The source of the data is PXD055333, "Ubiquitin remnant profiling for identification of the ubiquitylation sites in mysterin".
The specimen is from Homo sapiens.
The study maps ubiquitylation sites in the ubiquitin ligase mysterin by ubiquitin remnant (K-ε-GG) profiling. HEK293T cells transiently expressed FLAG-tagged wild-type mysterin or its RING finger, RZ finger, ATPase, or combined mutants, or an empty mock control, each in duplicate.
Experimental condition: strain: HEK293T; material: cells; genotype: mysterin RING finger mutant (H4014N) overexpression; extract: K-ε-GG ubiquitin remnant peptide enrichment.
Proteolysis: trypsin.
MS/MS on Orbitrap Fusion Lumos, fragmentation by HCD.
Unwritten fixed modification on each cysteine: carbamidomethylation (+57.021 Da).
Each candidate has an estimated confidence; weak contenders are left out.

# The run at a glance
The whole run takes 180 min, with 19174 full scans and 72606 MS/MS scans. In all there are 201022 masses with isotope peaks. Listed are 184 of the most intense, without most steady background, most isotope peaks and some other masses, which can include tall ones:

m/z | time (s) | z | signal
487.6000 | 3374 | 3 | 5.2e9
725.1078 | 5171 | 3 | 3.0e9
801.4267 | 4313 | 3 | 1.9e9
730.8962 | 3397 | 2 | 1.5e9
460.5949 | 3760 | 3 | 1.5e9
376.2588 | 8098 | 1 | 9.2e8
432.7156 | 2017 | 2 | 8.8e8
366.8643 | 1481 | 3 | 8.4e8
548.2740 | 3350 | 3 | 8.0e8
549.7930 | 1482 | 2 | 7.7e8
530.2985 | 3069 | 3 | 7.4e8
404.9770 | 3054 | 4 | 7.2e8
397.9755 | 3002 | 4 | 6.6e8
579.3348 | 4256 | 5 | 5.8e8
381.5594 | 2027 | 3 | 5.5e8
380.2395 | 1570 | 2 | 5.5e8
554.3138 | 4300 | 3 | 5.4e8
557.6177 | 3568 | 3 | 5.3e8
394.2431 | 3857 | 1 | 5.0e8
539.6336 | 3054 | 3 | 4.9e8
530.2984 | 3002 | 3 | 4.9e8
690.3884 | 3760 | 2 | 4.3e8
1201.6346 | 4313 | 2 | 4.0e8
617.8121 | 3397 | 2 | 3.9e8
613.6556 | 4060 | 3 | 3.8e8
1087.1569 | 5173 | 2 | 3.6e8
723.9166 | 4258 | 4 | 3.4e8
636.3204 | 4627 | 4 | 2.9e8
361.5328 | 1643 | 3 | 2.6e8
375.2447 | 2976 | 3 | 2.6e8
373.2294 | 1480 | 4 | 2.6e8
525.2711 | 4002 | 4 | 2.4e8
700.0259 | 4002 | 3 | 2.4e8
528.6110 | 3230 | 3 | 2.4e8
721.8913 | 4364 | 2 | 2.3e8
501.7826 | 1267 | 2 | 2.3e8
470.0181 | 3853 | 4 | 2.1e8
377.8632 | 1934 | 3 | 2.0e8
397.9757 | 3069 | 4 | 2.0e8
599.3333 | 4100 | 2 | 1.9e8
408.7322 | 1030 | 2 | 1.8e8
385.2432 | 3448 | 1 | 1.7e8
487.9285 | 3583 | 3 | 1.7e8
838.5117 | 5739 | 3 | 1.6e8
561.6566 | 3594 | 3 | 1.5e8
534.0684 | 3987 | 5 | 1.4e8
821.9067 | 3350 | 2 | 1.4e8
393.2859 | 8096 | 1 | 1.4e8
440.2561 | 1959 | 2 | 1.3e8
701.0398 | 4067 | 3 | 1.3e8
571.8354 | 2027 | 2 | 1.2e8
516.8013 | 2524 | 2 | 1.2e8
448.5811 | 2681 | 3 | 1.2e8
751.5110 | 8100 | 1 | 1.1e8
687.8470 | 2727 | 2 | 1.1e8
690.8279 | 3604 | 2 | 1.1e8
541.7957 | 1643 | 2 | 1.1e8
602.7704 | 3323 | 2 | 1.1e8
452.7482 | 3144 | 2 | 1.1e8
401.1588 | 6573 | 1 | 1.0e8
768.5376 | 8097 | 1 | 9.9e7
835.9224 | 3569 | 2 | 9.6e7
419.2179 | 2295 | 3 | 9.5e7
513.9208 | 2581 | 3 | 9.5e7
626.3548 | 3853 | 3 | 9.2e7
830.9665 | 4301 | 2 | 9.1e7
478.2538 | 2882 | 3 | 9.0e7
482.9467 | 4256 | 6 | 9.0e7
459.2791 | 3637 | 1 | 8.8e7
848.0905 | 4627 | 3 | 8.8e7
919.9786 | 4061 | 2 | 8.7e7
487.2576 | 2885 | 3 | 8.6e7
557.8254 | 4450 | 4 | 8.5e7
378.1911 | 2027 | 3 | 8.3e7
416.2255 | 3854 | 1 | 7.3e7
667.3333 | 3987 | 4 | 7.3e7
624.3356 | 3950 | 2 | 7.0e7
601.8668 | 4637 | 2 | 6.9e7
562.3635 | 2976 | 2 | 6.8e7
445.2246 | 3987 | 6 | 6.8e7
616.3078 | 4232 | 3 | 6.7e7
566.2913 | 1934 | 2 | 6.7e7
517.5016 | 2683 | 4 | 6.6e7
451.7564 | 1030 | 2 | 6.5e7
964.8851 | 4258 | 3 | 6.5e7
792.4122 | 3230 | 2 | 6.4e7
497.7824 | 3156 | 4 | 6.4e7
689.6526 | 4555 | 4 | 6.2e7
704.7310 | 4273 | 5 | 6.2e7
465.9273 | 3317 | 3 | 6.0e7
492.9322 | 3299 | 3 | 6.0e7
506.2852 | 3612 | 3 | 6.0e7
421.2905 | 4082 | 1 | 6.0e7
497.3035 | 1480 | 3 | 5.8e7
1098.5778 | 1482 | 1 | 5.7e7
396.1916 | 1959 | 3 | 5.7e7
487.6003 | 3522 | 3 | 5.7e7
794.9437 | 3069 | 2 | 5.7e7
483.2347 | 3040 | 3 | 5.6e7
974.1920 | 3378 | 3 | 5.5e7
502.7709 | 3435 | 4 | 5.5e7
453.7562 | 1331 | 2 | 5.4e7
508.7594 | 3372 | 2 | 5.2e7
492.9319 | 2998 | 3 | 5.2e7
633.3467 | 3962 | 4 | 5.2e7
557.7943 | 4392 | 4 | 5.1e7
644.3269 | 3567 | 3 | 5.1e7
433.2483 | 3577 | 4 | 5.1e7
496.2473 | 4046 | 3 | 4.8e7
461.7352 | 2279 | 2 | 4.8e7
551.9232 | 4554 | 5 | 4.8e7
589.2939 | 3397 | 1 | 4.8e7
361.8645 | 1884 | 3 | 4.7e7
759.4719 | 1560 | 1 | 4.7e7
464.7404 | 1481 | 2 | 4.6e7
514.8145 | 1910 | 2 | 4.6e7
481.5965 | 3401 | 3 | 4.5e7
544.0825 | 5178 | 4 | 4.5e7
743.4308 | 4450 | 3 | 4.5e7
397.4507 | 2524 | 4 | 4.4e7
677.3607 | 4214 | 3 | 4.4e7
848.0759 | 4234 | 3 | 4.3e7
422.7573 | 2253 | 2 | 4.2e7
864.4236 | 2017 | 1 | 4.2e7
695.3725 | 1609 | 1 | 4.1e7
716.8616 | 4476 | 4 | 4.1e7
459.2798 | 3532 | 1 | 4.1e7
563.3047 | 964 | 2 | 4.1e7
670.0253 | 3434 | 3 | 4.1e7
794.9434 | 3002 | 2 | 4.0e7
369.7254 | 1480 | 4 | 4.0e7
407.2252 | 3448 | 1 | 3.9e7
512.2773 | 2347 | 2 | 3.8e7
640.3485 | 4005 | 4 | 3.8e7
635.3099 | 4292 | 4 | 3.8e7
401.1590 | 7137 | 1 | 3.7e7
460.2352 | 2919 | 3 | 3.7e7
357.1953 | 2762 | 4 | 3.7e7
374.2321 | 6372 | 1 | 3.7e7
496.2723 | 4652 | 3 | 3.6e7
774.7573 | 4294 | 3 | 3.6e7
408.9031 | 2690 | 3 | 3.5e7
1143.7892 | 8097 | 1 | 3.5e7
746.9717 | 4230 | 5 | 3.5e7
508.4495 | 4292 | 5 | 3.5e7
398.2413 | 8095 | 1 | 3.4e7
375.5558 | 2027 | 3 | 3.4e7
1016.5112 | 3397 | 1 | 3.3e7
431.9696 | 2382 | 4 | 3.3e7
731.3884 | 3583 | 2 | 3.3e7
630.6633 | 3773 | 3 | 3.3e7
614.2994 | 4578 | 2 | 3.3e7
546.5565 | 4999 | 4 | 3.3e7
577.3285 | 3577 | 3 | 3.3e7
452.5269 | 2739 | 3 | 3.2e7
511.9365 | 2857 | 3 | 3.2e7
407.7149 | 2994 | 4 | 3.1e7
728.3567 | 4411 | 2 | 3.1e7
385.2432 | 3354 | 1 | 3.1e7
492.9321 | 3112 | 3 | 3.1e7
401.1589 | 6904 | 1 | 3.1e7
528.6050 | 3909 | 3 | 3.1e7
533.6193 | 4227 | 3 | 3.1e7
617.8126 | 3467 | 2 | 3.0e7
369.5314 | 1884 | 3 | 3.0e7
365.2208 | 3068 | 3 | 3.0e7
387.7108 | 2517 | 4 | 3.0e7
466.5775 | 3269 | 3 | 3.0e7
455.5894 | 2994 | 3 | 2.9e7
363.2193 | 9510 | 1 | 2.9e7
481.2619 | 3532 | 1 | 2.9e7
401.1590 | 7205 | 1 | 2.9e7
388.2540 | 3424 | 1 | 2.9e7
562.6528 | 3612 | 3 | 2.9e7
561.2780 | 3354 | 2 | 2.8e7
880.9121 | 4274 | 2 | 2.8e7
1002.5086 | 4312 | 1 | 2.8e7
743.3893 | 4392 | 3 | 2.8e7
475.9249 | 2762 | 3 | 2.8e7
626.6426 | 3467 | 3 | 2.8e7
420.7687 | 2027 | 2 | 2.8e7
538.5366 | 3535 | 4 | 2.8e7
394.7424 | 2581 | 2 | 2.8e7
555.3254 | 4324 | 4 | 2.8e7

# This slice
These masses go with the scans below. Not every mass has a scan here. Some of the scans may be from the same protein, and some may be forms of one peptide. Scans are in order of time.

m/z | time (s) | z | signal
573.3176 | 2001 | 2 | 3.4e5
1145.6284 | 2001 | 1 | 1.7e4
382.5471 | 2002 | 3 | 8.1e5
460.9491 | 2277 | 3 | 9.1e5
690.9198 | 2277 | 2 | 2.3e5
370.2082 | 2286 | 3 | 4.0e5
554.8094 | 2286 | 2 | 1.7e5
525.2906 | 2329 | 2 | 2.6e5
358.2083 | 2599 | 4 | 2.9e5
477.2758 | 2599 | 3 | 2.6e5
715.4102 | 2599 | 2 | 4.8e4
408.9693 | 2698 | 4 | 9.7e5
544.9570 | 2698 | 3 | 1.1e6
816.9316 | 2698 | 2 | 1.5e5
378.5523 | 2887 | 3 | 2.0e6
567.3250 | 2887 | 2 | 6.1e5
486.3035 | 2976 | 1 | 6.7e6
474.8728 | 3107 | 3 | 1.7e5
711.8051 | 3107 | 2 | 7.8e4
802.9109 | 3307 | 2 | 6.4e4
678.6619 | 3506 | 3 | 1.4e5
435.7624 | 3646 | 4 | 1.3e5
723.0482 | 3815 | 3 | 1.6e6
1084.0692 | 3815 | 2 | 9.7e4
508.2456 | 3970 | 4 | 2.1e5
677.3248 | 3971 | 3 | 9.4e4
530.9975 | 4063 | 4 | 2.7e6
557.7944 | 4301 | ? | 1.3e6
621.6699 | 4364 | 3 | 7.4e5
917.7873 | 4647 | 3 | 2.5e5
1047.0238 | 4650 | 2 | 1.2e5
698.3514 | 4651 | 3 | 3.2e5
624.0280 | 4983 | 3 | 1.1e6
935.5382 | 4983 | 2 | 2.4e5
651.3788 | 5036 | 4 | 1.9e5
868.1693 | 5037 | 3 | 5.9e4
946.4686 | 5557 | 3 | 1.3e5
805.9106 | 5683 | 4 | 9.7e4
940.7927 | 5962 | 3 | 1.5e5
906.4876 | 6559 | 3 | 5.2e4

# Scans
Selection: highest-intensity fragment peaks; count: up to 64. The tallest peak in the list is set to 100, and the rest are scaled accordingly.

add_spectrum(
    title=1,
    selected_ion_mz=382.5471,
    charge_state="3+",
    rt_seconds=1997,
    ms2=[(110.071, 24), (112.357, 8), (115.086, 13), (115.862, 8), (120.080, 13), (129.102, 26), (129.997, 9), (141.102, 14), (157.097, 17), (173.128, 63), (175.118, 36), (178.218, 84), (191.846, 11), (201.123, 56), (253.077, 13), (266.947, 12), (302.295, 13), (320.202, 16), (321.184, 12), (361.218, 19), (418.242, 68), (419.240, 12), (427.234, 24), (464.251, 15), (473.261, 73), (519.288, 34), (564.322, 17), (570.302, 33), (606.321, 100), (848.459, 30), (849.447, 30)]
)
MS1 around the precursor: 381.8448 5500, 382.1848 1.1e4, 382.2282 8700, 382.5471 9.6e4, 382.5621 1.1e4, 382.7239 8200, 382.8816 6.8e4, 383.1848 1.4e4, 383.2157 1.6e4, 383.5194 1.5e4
Ions assigned:
ion	m/z
y1	175.118
y3	361.218
y4	418.242
y5	519.288
y6	606.321
y7	848.459
y8^2	473.261
b2	201.123
y8-18^2	464.251
a2	173.128
Best candidate: ISPK[GG]STGSVR
Confidence: confident, 99%
Protein: ATP-binding cassette sub-family E member 1 (ABCE1, P61221)

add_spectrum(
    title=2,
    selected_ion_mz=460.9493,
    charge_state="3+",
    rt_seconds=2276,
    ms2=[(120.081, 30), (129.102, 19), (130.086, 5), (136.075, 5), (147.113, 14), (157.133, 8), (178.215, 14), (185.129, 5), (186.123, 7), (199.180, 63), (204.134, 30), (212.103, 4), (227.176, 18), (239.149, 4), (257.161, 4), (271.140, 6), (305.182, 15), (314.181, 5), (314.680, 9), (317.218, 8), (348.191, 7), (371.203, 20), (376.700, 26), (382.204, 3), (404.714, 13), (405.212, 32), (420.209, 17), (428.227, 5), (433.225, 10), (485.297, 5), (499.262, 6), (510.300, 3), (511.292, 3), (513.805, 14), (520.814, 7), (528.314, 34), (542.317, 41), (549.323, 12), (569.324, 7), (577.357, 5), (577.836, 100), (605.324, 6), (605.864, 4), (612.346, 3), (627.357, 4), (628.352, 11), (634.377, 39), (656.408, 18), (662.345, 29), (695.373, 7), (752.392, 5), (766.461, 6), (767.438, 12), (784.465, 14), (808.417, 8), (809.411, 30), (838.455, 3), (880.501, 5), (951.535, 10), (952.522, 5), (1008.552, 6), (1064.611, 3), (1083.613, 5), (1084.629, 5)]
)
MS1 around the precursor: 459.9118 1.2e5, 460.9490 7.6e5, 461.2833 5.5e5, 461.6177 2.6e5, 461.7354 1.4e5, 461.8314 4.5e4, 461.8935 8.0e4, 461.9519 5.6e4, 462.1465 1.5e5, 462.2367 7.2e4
Ions assigned:
ion	m/z
y1	147.113
y2	204.134
y3	317.218
y5	528.314
y6	656.408
y7	784.465
y8^2	513.805
y9	1083.613
y9^2	542.317
y10^2	577.836
y11^2	634.377
b2	227.176
b9	1064.611
y1-18	129.102
y1-17	130.086
y2-18	186.123
y5-17	511.292
y7-17	767.438
y10-17^2	569.324
a2	199.180
int LA-28	157.133
int LA	185.129
int PN	212.103
int QK	257.161
int K[GG]Q	371.203
int GK[GG]Q	428.227
int AGK[GG]Q	499.262
Best candidate: ILAGK[GG]QKPNLGK
Confidence: confident, 99%
Protein: ATP-binding cassette sub-family E member 1 (ABCE1, P61221)

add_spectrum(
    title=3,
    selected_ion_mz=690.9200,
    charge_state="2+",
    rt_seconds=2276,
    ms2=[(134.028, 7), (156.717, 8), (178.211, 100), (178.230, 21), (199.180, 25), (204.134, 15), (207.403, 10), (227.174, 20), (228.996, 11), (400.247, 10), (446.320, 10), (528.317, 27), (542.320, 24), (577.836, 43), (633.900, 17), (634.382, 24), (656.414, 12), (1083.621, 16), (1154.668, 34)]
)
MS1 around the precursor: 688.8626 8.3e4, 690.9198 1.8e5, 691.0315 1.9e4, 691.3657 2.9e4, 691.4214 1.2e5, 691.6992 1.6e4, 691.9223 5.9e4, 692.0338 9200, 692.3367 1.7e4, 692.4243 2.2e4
Same neutral mass as scan 2, at another charge and at about the same time. Shared peaks include that scan's b2, y2, y5, y6, y9, y9^2, y10^2 and y11^2.
Ions assigned:
ion	m/z
y2	204.134
y5	528.317
y6	656.414
y9	1083.621
y9^2	542.320
y10	1154.668
y10^2	577.836
y11^2	634.382
b2	227.174
a2	199.180
Best candidate: ILAGK[GG]QKPNLGK
Confidence: fairly confident, 95%
Protein: ATP-binding cassette sub-family E member 1 (ABCE1, P61221)

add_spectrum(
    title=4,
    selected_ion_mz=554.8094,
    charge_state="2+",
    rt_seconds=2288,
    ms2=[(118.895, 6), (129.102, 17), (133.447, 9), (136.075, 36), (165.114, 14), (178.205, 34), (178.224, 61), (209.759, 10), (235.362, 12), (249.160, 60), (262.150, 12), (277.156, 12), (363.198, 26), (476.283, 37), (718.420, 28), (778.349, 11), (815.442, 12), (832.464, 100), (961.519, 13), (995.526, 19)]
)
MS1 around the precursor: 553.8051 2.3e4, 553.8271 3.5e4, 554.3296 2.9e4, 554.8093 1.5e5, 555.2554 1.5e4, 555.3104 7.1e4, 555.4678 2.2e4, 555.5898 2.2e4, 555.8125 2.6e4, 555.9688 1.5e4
Ions assigned:
ion	m/z
y2	262.150
y3	363.198
y4	476.283
y5	718.420
y6	832.464
y7	995.526
b2	277.156
y6-17	815.442
a2	249.160
imm(Y)	136.075
Best candidate: LYNK[GG]ITSR
Confidence: confident, 99%
Protein: Polyribonucleotide 5'-hydroxyl-kinase Clp1 (CLP1, Q92989)

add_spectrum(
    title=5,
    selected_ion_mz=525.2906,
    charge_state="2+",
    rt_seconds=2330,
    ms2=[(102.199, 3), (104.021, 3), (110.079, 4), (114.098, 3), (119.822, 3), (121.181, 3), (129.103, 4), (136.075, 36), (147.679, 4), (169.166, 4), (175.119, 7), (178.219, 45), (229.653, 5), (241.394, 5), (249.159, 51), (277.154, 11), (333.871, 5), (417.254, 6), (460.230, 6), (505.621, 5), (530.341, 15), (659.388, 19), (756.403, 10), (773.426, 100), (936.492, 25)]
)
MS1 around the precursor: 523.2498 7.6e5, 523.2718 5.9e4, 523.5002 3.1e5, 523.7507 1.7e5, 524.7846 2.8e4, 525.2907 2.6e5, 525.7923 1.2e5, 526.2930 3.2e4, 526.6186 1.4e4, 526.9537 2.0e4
Ions assigned:
ion	m/z
y1	175.119
y2	417.254
y3	530.341
y4	659.388
y5	773.426
y6	936.492
b2	277.154
y5-17	756.403
y6-17^2	460.230
a2	249.159
imm(Y)	136.075
Best candidate: LYNELK[GG]R
Confidence: confident, 99%
Protein: Polyribonucleotide 5'-hydroxyl-kinase Clp1 (CLP1, Q92989)

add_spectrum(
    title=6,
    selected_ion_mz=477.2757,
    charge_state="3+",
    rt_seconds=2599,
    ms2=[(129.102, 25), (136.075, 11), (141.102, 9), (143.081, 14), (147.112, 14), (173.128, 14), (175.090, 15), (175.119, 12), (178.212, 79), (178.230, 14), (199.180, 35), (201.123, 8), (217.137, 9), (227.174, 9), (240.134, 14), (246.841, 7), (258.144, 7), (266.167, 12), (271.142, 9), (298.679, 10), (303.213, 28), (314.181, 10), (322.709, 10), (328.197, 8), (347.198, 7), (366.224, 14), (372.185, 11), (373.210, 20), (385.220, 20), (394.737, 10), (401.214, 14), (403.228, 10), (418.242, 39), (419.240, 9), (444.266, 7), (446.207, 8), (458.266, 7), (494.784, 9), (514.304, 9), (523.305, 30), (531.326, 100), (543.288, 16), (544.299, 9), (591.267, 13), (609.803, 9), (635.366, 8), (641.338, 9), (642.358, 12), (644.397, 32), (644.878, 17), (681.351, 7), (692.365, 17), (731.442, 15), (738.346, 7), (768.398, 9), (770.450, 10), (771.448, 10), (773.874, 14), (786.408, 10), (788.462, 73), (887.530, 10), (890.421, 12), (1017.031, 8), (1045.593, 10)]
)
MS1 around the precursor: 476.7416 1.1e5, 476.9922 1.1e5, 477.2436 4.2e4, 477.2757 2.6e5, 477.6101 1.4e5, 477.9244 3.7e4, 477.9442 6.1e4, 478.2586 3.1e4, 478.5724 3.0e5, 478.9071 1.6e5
Ions assigned:
ion	m/z
y1	147.112
y2	303.213
y3	418.242
y4	531.326
y4^2	266.167
y5^2	322.709
y6	731.442
y6^2	366.224
y7	788.462
y7^2	394.737
y8	887.530
y8^2	444.266
y9^2	494.784
y10	1045.593
y10^2	523.305
b2	143.081
b3	385.220
b5	543.288
b6	642.358
b8	786.408
y1-18	129.102
y3-17	401.214
y4-17	514.304
y7-18	770.450
y7-17	771.448
y11-18^2	635.366
b8-18	768.398
int TV-28	173.128
int IL-28	199.180
int TV	201.123
int IL	227.174
int GTV-18	240.134
int GTV	258.144
int AK[GG]	314.181
Best candidate: AAK[GG]GTVGSILDRK
Confidence: confident, 99%
Protein: ATP-binding cassette sub-family E member 1 (ABCE1, P61221)

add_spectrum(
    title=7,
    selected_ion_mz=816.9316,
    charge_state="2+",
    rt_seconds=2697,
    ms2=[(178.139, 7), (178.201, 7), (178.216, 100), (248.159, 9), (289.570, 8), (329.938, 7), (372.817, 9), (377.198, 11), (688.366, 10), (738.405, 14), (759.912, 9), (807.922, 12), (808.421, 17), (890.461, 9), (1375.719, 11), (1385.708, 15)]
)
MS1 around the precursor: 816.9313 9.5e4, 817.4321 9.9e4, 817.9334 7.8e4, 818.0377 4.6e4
Ions assigned:
ion	m/z
y2	248.159
y3	377.198
y6	890.461
y11	1375.719
y11^2	688.366
b12	1385.708
p-18^2	807.922
p-17^2	808.421
Best candidate: GTVGSILDRK[GG]DETK
Confidence: fairly confident, 90%
Protein: ATP-binding cassette sub-family E member 1 (ABCE1, P61221)

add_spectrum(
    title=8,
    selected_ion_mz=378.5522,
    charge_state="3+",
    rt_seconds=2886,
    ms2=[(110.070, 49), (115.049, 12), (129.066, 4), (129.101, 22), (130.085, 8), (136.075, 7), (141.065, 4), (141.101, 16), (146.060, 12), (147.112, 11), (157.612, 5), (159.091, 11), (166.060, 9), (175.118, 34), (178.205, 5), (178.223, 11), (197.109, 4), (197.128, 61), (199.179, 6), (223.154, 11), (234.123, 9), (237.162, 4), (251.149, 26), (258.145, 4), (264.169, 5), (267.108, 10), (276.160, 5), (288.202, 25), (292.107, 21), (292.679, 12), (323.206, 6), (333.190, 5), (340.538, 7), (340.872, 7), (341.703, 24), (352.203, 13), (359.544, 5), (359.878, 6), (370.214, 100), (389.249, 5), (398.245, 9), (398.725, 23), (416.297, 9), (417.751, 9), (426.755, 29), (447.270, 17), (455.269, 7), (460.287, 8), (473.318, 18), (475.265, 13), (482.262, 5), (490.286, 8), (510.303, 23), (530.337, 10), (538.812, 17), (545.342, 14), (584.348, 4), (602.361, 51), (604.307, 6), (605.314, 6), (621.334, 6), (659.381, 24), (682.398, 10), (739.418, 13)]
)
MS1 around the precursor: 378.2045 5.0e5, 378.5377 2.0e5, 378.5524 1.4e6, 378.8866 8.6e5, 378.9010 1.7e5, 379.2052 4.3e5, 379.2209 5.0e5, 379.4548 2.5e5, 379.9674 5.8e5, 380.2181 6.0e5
Ions assigned:
ion	m/z
y1	175.118
y2	288.202
y3	530.337
y4	659.381
y5^2	398.725
y6^2	455.269
b4	475.265
b5	604.307
a2	197.128
a4	447.270
imm(H)	110.070
Best candidate: [Gln->pyro-Glu]-QLLHEK[GG]IR
Confidence: confident, 99%
Protein: ATP-binding cassette sub-family E member 1 (ABCE1, P61221)

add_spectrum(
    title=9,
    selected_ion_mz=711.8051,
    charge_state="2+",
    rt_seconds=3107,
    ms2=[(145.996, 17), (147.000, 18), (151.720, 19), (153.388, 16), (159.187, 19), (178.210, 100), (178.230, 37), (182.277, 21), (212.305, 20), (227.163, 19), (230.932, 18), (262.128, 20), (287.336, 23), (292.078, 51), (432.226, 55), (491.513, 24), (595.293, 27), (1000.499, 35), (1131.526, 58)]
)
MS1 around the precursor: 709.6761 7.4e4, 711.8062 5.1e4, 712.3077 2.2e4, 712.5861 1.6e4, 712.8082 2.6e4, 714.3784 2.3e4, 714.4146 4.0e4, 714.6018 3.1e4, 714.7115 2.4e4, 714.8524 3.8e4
Ions assigned:
ion	m/z
y4	432.226
y5	595.293
y7	1000.499
y8	1131.526
b2	292.078
Best candidate: MCMYK[GG]YPGMK
Confidence: fairly confident, 90%
Protein: ATP-binding cassette sub-family E member 1 (ABCE1, P61221)

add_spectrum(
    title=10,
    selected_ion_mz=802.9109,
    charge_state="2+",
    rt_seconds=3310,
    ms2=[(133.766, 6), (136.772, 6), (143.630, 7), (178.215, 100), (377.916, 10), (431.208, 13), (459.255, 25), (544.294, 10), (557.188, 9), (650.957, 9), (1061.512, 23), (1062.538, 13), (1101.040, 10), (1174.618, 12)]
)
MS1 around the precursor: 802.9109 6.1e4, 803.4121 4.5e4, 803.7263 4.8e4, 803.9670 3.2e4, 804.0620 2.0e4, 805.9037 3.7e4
Ions assigned:
ion	m/z
y4	459.255
y10	1174.618
b3	431.208
b4	544.294
Best candidate: MGK[GG]LCIEVTPQSK
Confidence: fairly confident, 90%
Protein: ATP-binding cassette sub-family E member 1 (ABCE1, P61221)

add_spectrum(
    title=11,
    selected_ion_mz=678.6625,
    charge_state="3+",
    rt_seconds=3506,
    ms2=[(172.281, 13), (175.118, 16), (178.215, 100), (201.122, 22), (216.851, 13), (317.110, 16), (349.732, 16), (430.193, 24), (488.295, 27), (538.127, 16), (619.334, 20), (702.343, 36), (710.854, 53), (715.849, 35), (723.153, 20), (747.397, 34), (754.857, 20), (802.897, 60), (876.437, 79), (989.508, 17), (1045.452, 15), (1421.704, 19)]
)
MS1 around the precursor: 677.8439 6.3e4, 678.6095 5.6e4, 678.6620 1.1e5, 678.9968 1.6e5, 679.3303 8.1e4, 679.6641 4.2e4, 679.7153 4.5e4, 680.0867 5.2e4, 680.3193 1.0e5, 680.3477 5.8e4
Ions assigned:
ion	m/z
y1	175.118
y3	488.295
y4	619.334
y5	747.397
y6	876.437
y7	989.508
y11^2	710.854
y13^2	802.897
b2	201.122
b4	430.193
b10	1045.452
y11-17^2	702.343
int SND	317.110
Best candidate: ISNDPSPGYNIEQMAK[GG]R
Confidence: confident, 99%
Protein: tRNA N6-adenosine threonylcarbamoyltransferase (OSGEP, Q9NPF4)

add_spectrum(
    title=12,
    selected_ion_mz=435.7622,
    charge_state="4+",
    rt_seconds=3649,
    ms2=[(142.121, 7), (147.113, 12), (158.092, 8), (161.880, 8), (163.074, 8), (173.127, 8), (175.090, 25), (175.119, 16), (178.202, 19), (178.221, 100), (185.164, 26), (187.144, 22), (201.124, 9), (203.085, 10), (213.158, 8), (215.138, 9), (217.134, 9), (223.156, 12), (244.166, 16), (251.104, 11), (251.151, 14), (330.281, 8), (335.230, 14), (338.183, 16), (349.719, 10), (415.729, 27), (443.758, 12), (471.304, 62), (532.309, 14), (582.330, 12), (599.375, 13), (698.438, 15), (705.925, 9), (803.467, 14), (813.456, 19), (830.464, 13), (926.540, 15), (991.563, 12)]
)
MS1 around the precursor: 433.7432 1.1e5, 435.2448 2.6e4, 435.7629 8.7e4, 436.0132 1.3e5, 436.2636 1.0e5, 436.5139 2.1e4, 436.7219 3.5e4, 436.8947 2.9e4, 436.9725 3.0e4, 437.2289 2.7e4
Ions assigned:
ion	m/z
y1	175.119
y4	471.304
y6	698.438
y6^2	349.719
y7	813.456
y8	926.540
y9^2	532.309
b2	213.158
y1-17	158.092
y5-17	582.330
a2	185.164
Best candidate: VLTLHIHLDVQPAKR
Confidence: confident, 99%
Protein: TAF5-like RNA polymerase II p300/CBP-associated factor-associated factor 65 kDa subunit 5L (TAF5L, O75529)

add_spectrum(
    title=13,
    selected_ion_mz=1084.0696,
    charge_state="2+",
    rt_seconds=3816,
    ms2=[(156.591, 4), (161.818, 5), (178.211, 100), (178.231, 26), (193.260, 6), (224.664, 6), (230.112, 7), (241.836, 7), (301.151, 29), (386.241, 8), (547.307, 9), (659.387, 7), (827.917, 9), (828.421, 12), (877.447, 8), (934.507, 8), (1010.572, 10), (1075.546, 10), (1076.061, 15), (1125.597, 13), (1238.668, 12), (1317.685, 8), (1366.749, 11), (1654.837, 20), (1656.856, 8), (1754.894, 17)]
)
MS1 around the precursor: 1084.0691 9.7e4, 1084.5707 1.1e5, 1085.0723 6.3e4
Ions assigned:
ion	m/z
y4	659.387
y7	1010.572
y8	1125.597
y9	1238.668
y10	1366.749
y12	1654.837
y12^2	827.917
y13^2	877.447
b2	230.112
b3	301.151
p-17^2	1075.546
y12^2 iso1	828.421
Best candidate: TQAIVCQQLDLTHLK[GG]ER
Confidence: confident, 99%
Protein: ATP-binding cassette sub-family E member 1 (ABCE1, P61221)

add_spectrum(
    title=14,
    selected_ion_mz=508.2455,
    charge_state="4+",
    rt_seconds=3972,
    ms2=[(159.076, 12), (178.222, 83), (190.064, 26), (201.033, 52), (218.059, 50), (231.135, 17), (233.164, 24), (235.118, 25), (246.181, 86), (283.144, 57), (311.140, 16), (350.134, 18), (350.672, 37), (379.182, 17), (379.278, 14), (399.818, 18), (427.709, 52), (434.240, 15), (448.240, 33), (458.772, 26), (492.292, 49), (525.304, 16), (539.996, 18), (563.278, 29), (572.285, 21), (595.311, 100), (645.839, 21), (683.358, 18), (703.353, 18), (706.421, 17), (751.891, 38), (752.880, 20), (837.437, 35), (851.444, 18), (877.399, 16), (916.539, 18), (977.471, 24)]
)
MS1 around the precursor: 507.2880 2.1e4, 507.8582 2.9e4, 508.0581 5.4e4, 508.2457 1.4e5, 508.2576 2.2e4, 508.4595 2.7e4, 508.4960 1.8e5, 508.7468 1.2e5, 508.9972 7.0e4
Ions assigned:
ion	m/z
y2	246.181
y4	448.240
y5	595.311
y12^2	751.891
b2	218.059
a2	190.064
int FSD	350.134
Best candidate: GCFYPHAFNVK[GG]FSDVK
Confidence: fairly confident, 90%
Protein: Polyribonucleotide 5'-hydroxyl-kinase Clp1 (CLP1, Q92989)

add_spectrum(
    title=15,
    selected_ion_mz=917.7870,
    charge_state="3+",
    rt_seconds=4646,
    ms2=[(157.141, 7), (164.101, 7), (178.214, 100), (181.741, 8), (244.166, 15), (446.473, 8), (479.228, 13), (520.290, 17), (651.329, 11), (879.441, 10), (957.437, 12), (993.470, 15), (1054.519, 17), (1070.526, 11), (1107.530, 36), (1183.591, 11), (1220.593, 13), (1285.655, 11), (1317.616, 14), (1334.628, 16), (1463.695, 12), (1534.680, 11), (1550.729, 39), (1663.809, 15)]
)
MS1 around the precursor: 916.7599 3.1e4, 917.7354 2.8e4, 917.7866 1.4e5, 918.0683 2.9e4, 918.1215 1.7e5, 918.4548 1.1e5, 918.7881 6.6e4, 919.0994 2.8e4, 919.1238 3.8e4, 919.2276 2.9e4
Ions assigned:
ion	m/z
y3	520.290
y4	651.329
y6	879.441
y8	1107.530
y11	1463.695
y12	1550.729
y13	1663.809
y10-17	1317.616
b10-18	957.437
b11-18	1070.526
Best candidate: VANCSLGTATIISENLNNEVMMK[GG]K
Confidence: fairly confident, 90%
Protein: Rab11 family-interacting protein 1 (RAB11FIP1, Q6WKZ4)

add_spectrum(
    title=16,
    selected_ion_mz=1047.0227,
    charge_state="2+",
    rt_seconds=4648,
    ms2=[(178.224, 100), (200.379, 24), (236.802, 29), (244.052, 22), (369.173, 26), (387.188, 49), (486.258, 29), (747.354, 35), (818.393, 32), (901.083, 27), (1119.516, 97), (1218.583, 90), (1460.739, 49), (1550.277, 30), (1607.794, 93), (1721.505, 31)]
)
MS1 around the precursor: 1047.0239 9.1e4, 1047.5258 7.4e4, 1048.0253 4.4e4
Ions assigned:
ion	m/z
y6	747.354
y7	818.393
y10	1119.516
y11	1218.583
y13	1607.794
b4	387.188
b5	486.258
b13	1460.739
Best candidate: DASLVFK[GG]VAETANEEEVK
Confidence: fairly confident, 90%
Protein: ATP-binding cassette sub-family E member 1 (ABCE1, P61221)

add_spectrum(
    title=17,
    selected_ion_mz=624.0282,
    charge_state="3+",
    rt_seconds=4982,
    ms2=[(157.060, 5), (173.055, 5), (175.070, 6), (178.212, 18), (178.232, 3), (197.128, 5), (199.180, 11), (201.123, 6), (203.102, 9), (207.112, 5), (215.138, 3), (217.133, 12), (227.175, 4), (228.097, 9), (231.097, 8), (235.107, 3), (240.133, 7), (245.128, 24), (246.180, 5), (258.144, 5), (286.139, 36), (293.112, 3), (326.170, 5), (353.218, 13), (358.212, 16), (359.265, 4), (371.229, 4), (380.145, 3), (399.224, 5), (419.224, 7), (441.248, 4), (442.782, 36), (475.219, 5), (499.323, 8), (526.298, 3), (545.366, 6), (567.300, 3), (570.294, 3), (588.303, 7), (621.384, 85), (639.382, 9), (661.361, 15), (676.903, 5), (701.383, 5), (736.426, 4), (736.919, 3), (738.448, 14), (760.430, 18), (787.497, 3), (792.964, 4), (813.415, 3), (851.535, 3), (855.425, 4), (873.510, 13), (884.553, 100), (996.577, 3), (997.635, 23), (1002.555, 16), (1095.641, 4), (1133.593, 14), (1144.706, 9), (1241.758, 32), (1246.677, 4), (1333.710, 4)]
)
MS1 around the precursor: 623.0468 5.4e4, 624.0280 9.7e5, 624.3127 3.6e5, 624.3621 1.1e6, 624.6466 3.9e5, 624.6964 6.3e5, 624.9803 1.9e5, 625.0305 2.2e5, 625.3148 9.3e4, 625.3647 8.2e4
Ions assigned:
ion	m/z
y2	246.180
y3	359.265
y5	545.366
y6	787.497
y7	884.553
y7^2	442.782
y8	997.635
y8^2	499.323
y9	1144.706
y10	1241.758
y10^2	621.384
y12^2	736.426
y13^2	792.964
b2	173.055
b3	286.139
b4	399.224
y11-18^2	676.903
b8-18	855.425
a3	258.144
a4	371.229
int IT-18	197.128
int LI-28	199.180
int TE-28	203.102
int IT	215.138
int PF-28	217.133
int LI	227.175
int TE	231.097
int PF	245.128
int PFL	358.212
int TEPF	475.219
int PK[GG]SV	526.298
int PK[GG]SVL	639.382
int PK[GG]SVLV	738.448
Best candidate: GDLITEPFLPK[GG]SVLVK
Confidence: confident, 99%
Protein: Isoform 4 of UDP-galactose translocator (SLC35A2, P78381-4) (or a close relative)

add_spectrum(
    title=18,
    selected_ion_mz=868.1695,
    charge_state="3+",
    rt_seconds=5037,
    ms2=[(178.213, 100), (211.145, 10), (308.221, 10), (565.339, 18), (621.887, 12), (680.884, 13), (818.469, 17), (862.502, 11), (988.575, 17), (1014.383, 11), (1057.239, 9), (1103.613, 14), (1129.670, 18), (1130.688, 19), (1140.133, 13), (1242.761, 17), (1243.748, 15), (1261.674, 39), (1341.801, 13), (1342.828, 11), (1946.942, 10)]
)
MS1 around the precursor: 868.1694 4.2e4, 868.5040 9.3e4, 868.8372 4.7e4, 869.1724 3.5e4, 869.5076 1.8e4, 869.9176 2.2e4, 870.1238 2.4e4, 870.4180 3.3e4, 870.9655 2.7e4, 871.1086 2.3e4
Ions assigned:
ion	m/z
y7	818.469
y9	988.575
y10	1103.613
y12	1261.674
y13^2	680.884
y22^2	1140.133
b2	211.145
b11	1129.670
b11^2	565.339
b12	1242.761
b12^2	621.887
b13	1341.801
p-17^3	862.502
Best candidate: LPIPRPGEVLGLVGTN[Deamidated]GIGK[GG]STALK
Confidence: fairly confident, 90%
Protein: ATP-binding cassette sub-family E member 1 (ABCE1, P61221)

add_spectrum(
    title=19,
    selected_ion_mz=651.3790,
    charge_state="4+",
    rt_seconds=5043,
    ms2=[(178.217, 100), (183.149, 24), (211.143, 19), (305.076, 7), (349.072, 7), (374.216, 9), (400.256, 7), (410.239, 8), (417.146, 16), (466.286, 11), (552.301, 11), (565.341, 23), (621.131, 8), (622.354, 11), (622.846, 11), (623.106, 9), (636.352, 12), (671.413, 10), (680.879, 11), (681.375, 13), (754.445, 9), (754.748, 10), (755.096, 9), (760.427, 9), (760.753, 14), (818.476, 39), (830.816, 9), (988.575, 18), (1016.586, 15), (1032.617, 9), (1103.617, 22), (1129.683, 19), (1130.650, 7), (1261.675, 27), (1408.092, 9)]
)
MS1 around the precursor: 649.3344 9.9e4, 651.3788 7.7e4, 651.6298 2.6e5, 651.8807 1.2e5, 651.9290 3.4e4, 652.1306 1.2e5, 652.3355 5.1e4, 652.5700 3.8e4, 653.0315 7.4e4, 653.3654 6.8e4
The same neutral mass as scan 18, in a different charge state and at about the same time. Shared peaks include that scan's b2, b11, b11^2, y7, y9, y10, y12 and y13^2.
Ions assigned:
ion	m/z
y7	818.476
y8^2	466.286
y9	988.575
y10	1103.617
y10^2	552.301
y12	1261.675
y13^2	680.879
y22^3	760.427
y24^4	623.106
b2	211.143
b11	1129.683
b11^2	565.341
b13^2	671.413
a2	183.149
y13^2 iso1	681.375
Best candidate: LPIPRPGEVLGLVGTN[Deamidated]GIGK[GG]STALK
Confidence: fairly confident, 90%
Protein: ATP-binding cassette sub-family E member 1 (ABCE1, P61221)

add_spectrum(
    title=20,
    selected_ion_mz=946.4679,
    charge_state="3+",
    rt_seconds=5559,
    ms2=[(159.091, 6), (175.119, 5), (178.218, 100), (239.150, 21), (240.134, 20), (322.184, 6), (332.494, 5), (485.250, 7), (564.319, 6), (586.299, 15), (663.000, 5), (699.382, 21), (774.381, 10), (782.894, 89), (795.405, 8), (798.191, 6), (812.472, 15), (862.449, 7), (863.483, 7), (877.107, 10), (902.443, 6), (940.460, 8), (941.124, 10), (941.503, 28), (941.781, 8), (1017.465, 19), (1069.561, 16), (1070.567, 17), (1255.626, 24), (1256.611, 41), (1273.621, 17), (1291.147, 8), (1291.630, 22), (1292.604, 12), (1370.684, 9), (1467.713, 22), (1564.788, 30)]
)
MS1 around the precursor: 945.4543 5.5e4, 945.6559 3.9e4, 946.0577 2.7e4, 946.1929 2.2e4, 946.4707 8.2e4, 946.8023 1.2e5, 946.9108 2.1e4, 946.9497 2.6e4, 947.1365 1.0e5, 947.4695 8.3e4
Ions assigned:
ion	m/z
y1	175.119
y2	322.184
y3	485.250
y4	586.299
y5	699.382
y6	812.472
y7	941.503
y8	1069.561
y9	1255.626
y12	1564.788
y12^2	782.894
y20^2	1291.147
b10	1273.621
b11	1370.684
b12	1467.713
y12-17^2	774.381
b2-18	239.150
b2-17	240.134
b5-17	564.319
b7-17	863.483
b10-17	1256.611
p-18^3	940.460
imm(W)	159.091
y8 iso1	1070.567
Best candidate: QKPNLGK[GG]YDDPPDWQEILTYFR
Confidence: confident, 98%
Protein: ATP-binding cassette sub-family E member 1 (ABCE1, P61221)

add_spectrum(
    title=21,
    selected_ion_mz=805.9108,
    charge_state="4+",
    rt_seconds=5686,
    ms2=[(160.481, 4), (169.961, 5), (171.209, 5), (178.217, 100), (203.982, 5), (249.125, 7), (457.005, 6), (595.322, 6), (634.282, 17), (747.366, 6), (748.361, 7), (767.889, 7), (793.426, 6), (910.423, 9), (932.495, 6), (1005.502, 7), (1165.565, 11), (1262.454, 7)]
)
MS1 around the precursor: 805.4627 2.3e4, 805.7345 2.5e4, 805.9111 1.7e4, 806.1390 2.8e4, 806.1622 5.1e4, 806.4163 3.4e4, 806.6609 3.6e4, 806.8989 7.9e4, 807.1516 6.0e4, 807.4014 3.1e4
Ions assigned:
ion	m/z
y5	634.282
y6	747.366
y7	910.423
b14^2	793.426
Best candidate: VALALCLGK[GG]PADVYLIDEPSAYLDSEQR
Confidence: tentative, 60%
Protein: ATP-binding cassette sub-family E member 1 (ABCE1, P61221), if the peptide is right

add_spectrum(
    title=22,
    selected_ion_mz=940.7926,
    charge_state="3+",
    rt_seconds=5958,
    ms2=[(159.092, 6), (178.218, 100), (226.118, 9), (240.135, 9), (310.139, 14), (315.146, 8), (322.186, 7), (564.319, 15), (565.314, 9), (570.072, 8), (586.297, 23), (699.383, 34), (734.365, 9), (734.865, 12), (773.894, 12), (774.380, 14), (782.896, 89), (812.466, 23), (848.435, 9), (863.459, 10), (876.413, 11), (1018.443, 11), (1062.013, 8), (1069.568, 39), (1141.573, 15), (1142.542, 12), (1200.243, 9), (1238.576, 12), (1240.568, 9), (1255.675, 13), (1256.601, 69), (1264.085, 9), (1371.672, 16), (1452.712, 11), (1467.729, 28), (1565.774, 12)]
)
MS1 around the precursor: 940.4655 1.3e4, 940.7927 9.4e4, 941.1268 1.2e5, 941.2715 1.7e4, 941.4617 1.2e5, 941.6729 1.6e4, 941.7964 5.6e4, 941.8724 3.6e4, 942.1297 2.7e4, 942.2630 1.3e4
Relative to scan 20, the neutral mass is about 17.03 Da lighter. Shared peaks include scan 20's y2, y4, y5, y6, y8 and y12^2. Moved by the same mass: that scan's b10 to 1256.601.
Ions assigned:
ion	m/z
y2	322.186
y4	586.297
y5	699.383
y6	812.466
y8	1069.568
y11	1467.729
y11^2	734.365
y12^2	782.896
b2	240.135
b4^2	226.118
b5	564.319
b7	863.459
b9	1141.573
b10	1256.601
b14^2	876.413
y12-18^2	773.894
y12-17^2	774.380
b10-18	1238.576
int DPP	310.139
int WQ	315.146
imm(W)	159.092
y11^2 iso1	734.865
Best candidate: [Gln->pyro-Glu]-QKPNLGK[GG]YDDPPDWQEILTYFR
Confidence: confident, 98%
Protein: ATP-binding cassette sub-family E member 1 (ABCE1, P61221)

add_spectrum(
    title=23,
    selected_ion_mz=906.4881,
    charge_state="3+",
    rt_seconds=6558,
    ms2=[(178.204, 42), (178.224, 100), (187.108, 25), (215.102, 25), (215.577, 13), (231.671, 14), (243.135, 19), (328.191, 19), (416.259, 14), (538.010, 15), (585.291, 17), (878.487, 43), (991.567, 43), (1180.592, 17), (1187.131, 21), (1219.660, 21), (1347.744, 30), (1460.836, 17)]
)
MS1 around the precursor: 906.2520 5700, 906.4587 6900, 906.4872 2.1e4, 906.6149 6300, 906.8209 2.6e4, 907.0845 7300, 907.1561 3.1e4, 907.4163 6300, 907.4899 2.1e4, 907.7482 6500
Ions assigned:
ion	m/z
y6	878.487
y7	991.567
y9	1219.660
y10	1347.744
y11	1460.836
b2	215.102
b3	328.191
b5	585.291
y19-17^2	1187.131
a2	187.108
int IE	243.135
Best candidate: DVIEQLQTTQTIQDILSNFK[GG]LR
Confidence: fairly confident, 90%
Protein: TAF5-like RNA polymerase II p300/CBP-associated factor-associated factor 65 kDa subunit 5L (TAF5L, O75529)

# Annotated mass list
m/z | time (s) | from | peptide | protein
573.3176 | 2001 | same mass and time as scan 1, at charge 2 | ISPK[GG]STGSVR | ABCE1
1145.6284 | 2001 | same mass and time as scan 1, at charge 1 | ISPK[GG]STGSVR | ABCE1
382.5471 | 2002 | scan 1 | ISPK[GG]STGSVR | ABCE1
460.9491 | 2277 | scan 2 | ILAGK[GG]QKPNLGK | ABCE1
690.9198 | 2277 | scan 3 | ILAGK[GG]QKPNLGK | ABCE1
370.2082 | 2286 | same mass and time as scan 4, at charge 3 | LYNK[GG]ITSR | CLP1
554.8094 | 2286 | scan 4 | LYNK[GG]ITSR | CLP1
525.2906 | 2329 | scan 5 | LYNELK[GG]R | CLP1
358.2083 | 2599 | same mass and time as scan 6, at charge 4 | AAK[GG]GTVGSILDRK | ABCE1
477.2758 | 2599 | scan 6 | AAK[GG]GTVGSILDRK | ABCE1
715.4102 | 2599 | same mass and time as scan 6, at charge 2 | AAK[GG]GTVGSILDRK | ABCE1
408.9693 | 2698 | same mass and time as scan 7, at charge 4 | GTVGSILDRK[GG]DETK | ABCE1
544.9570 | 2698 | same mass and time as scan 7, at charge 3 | GTVGSILDRK[GG]DETK | ABCE1
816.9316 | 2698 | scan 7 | GTVGSILDRK[GG]DETK | ABCE1
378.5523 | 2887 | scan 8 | [Gln->pyro-Glu]-QLLHEK[GG]IR | ABCE1
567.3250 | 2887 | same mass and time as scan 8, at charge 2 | [Gln->pyro-Glu]-QLLHEK[GG]IR | ABCE1
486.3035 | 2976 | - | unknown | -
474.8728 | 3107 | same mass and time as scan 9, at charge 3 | MCMYK[GG]YPGMK | ABCE1
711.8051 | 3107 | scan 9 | MCMYK[GG]YPGMK | ABCE1
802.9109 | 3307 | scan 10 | MGK[GG]LCIEVTPQSK | ABCE1
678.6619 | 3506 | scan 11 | ISNDPSPGYNIEQMAK[GG]R | OSGEP
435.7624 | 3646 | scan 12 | VLTLHIHLDVQPAKR | TAF5L
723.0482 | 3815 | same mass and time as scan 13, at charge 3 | TQAIVCQQLDLTHLK[GG]ER | ABCE1
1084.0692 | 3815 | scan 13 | TQAIVCQQLDLTHLK[GG]ER | ABCE1
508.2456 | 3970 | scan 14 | GCFYPHAFNVK[GG]FSDVK | CLP1
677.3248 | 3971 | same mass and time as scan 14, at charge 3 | GCFYPHAFNVK[GG]FSDVK | CLP1
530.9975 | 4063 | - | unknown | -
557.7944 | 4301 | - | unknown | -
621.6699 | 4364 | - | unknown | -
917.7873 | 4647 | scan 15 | VANCSLGTATIISENLNNEVMMK[GG]K | RAB11FIP1
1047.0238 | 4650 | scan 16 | DASLVFK[GG]VAETANEEEVK | ABCE1
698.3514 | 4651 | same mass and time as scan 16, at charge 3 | DASLVFK[GG]VAETANEEEVK | ABCE1
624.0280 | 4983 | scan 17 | GDLITEPFLPK[GG]SVLVK | SLC35A2 (or a close relative)
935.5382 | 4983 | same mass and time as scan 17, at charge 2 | GDLITEPFLPK[GG]SVLVK | SLC35A2 (or a close relative)
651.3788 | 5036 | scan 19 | LPIPRPGEVLGLVGTN[Deamidated]GIGK[GG]STALK | ABCE1
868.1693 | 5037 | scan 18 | LPIPRPGEVLGLVGTN[Deamidated]GIGK[GG]STALK | ABCE1
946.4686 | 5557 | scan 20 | QKPNLGK[GG]YDDPPDWQEILTYFR | ABCE1
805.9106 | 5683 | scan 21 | VALALCLGK[GG]PADVYLIDEPSAYLDSEQR (uncertain) | ABCE1, if the peptide is right
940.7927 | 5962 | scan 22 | [Gln->pyro-Glu]-QKPNLGK[GG]YDDPPDWQEILTYFR | ABCE1
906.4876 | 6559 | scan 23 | DVIEQLQTTQTIQDILSNFK[GG]LR | TAF5L

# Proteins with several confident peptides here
- Scans 1, 2, 3, 6, 7, 8, 9, 10, 13, 16, 18, 19, 20 and 22: 11 peptides of ATP-binding cassette sub-family E member 1 (ABCE1, P61221). These scans cover residues 34-46, 97-148, 179-212, 326-343, 345-354 and 416-433 of its 599 residues. Scan 21 may belong here too.
- Scans 4, 5 and 14: 3 peptides of Polyribonucleotide 5'-hydroxyl-kinase Clp1 (CLP1, Q92989). These scans cover residues 199-206, 262-268 and 310-325 of its 425 residues.
- Scans 12 and 23: 2 peptides of TAF5-like RNA polymerase II p300/CBP-associated factor-associated factor 65 kDa subunit 5L (TAF5L, O75529). These scans cover residues 135-156 and 190-204 of its 589 residues.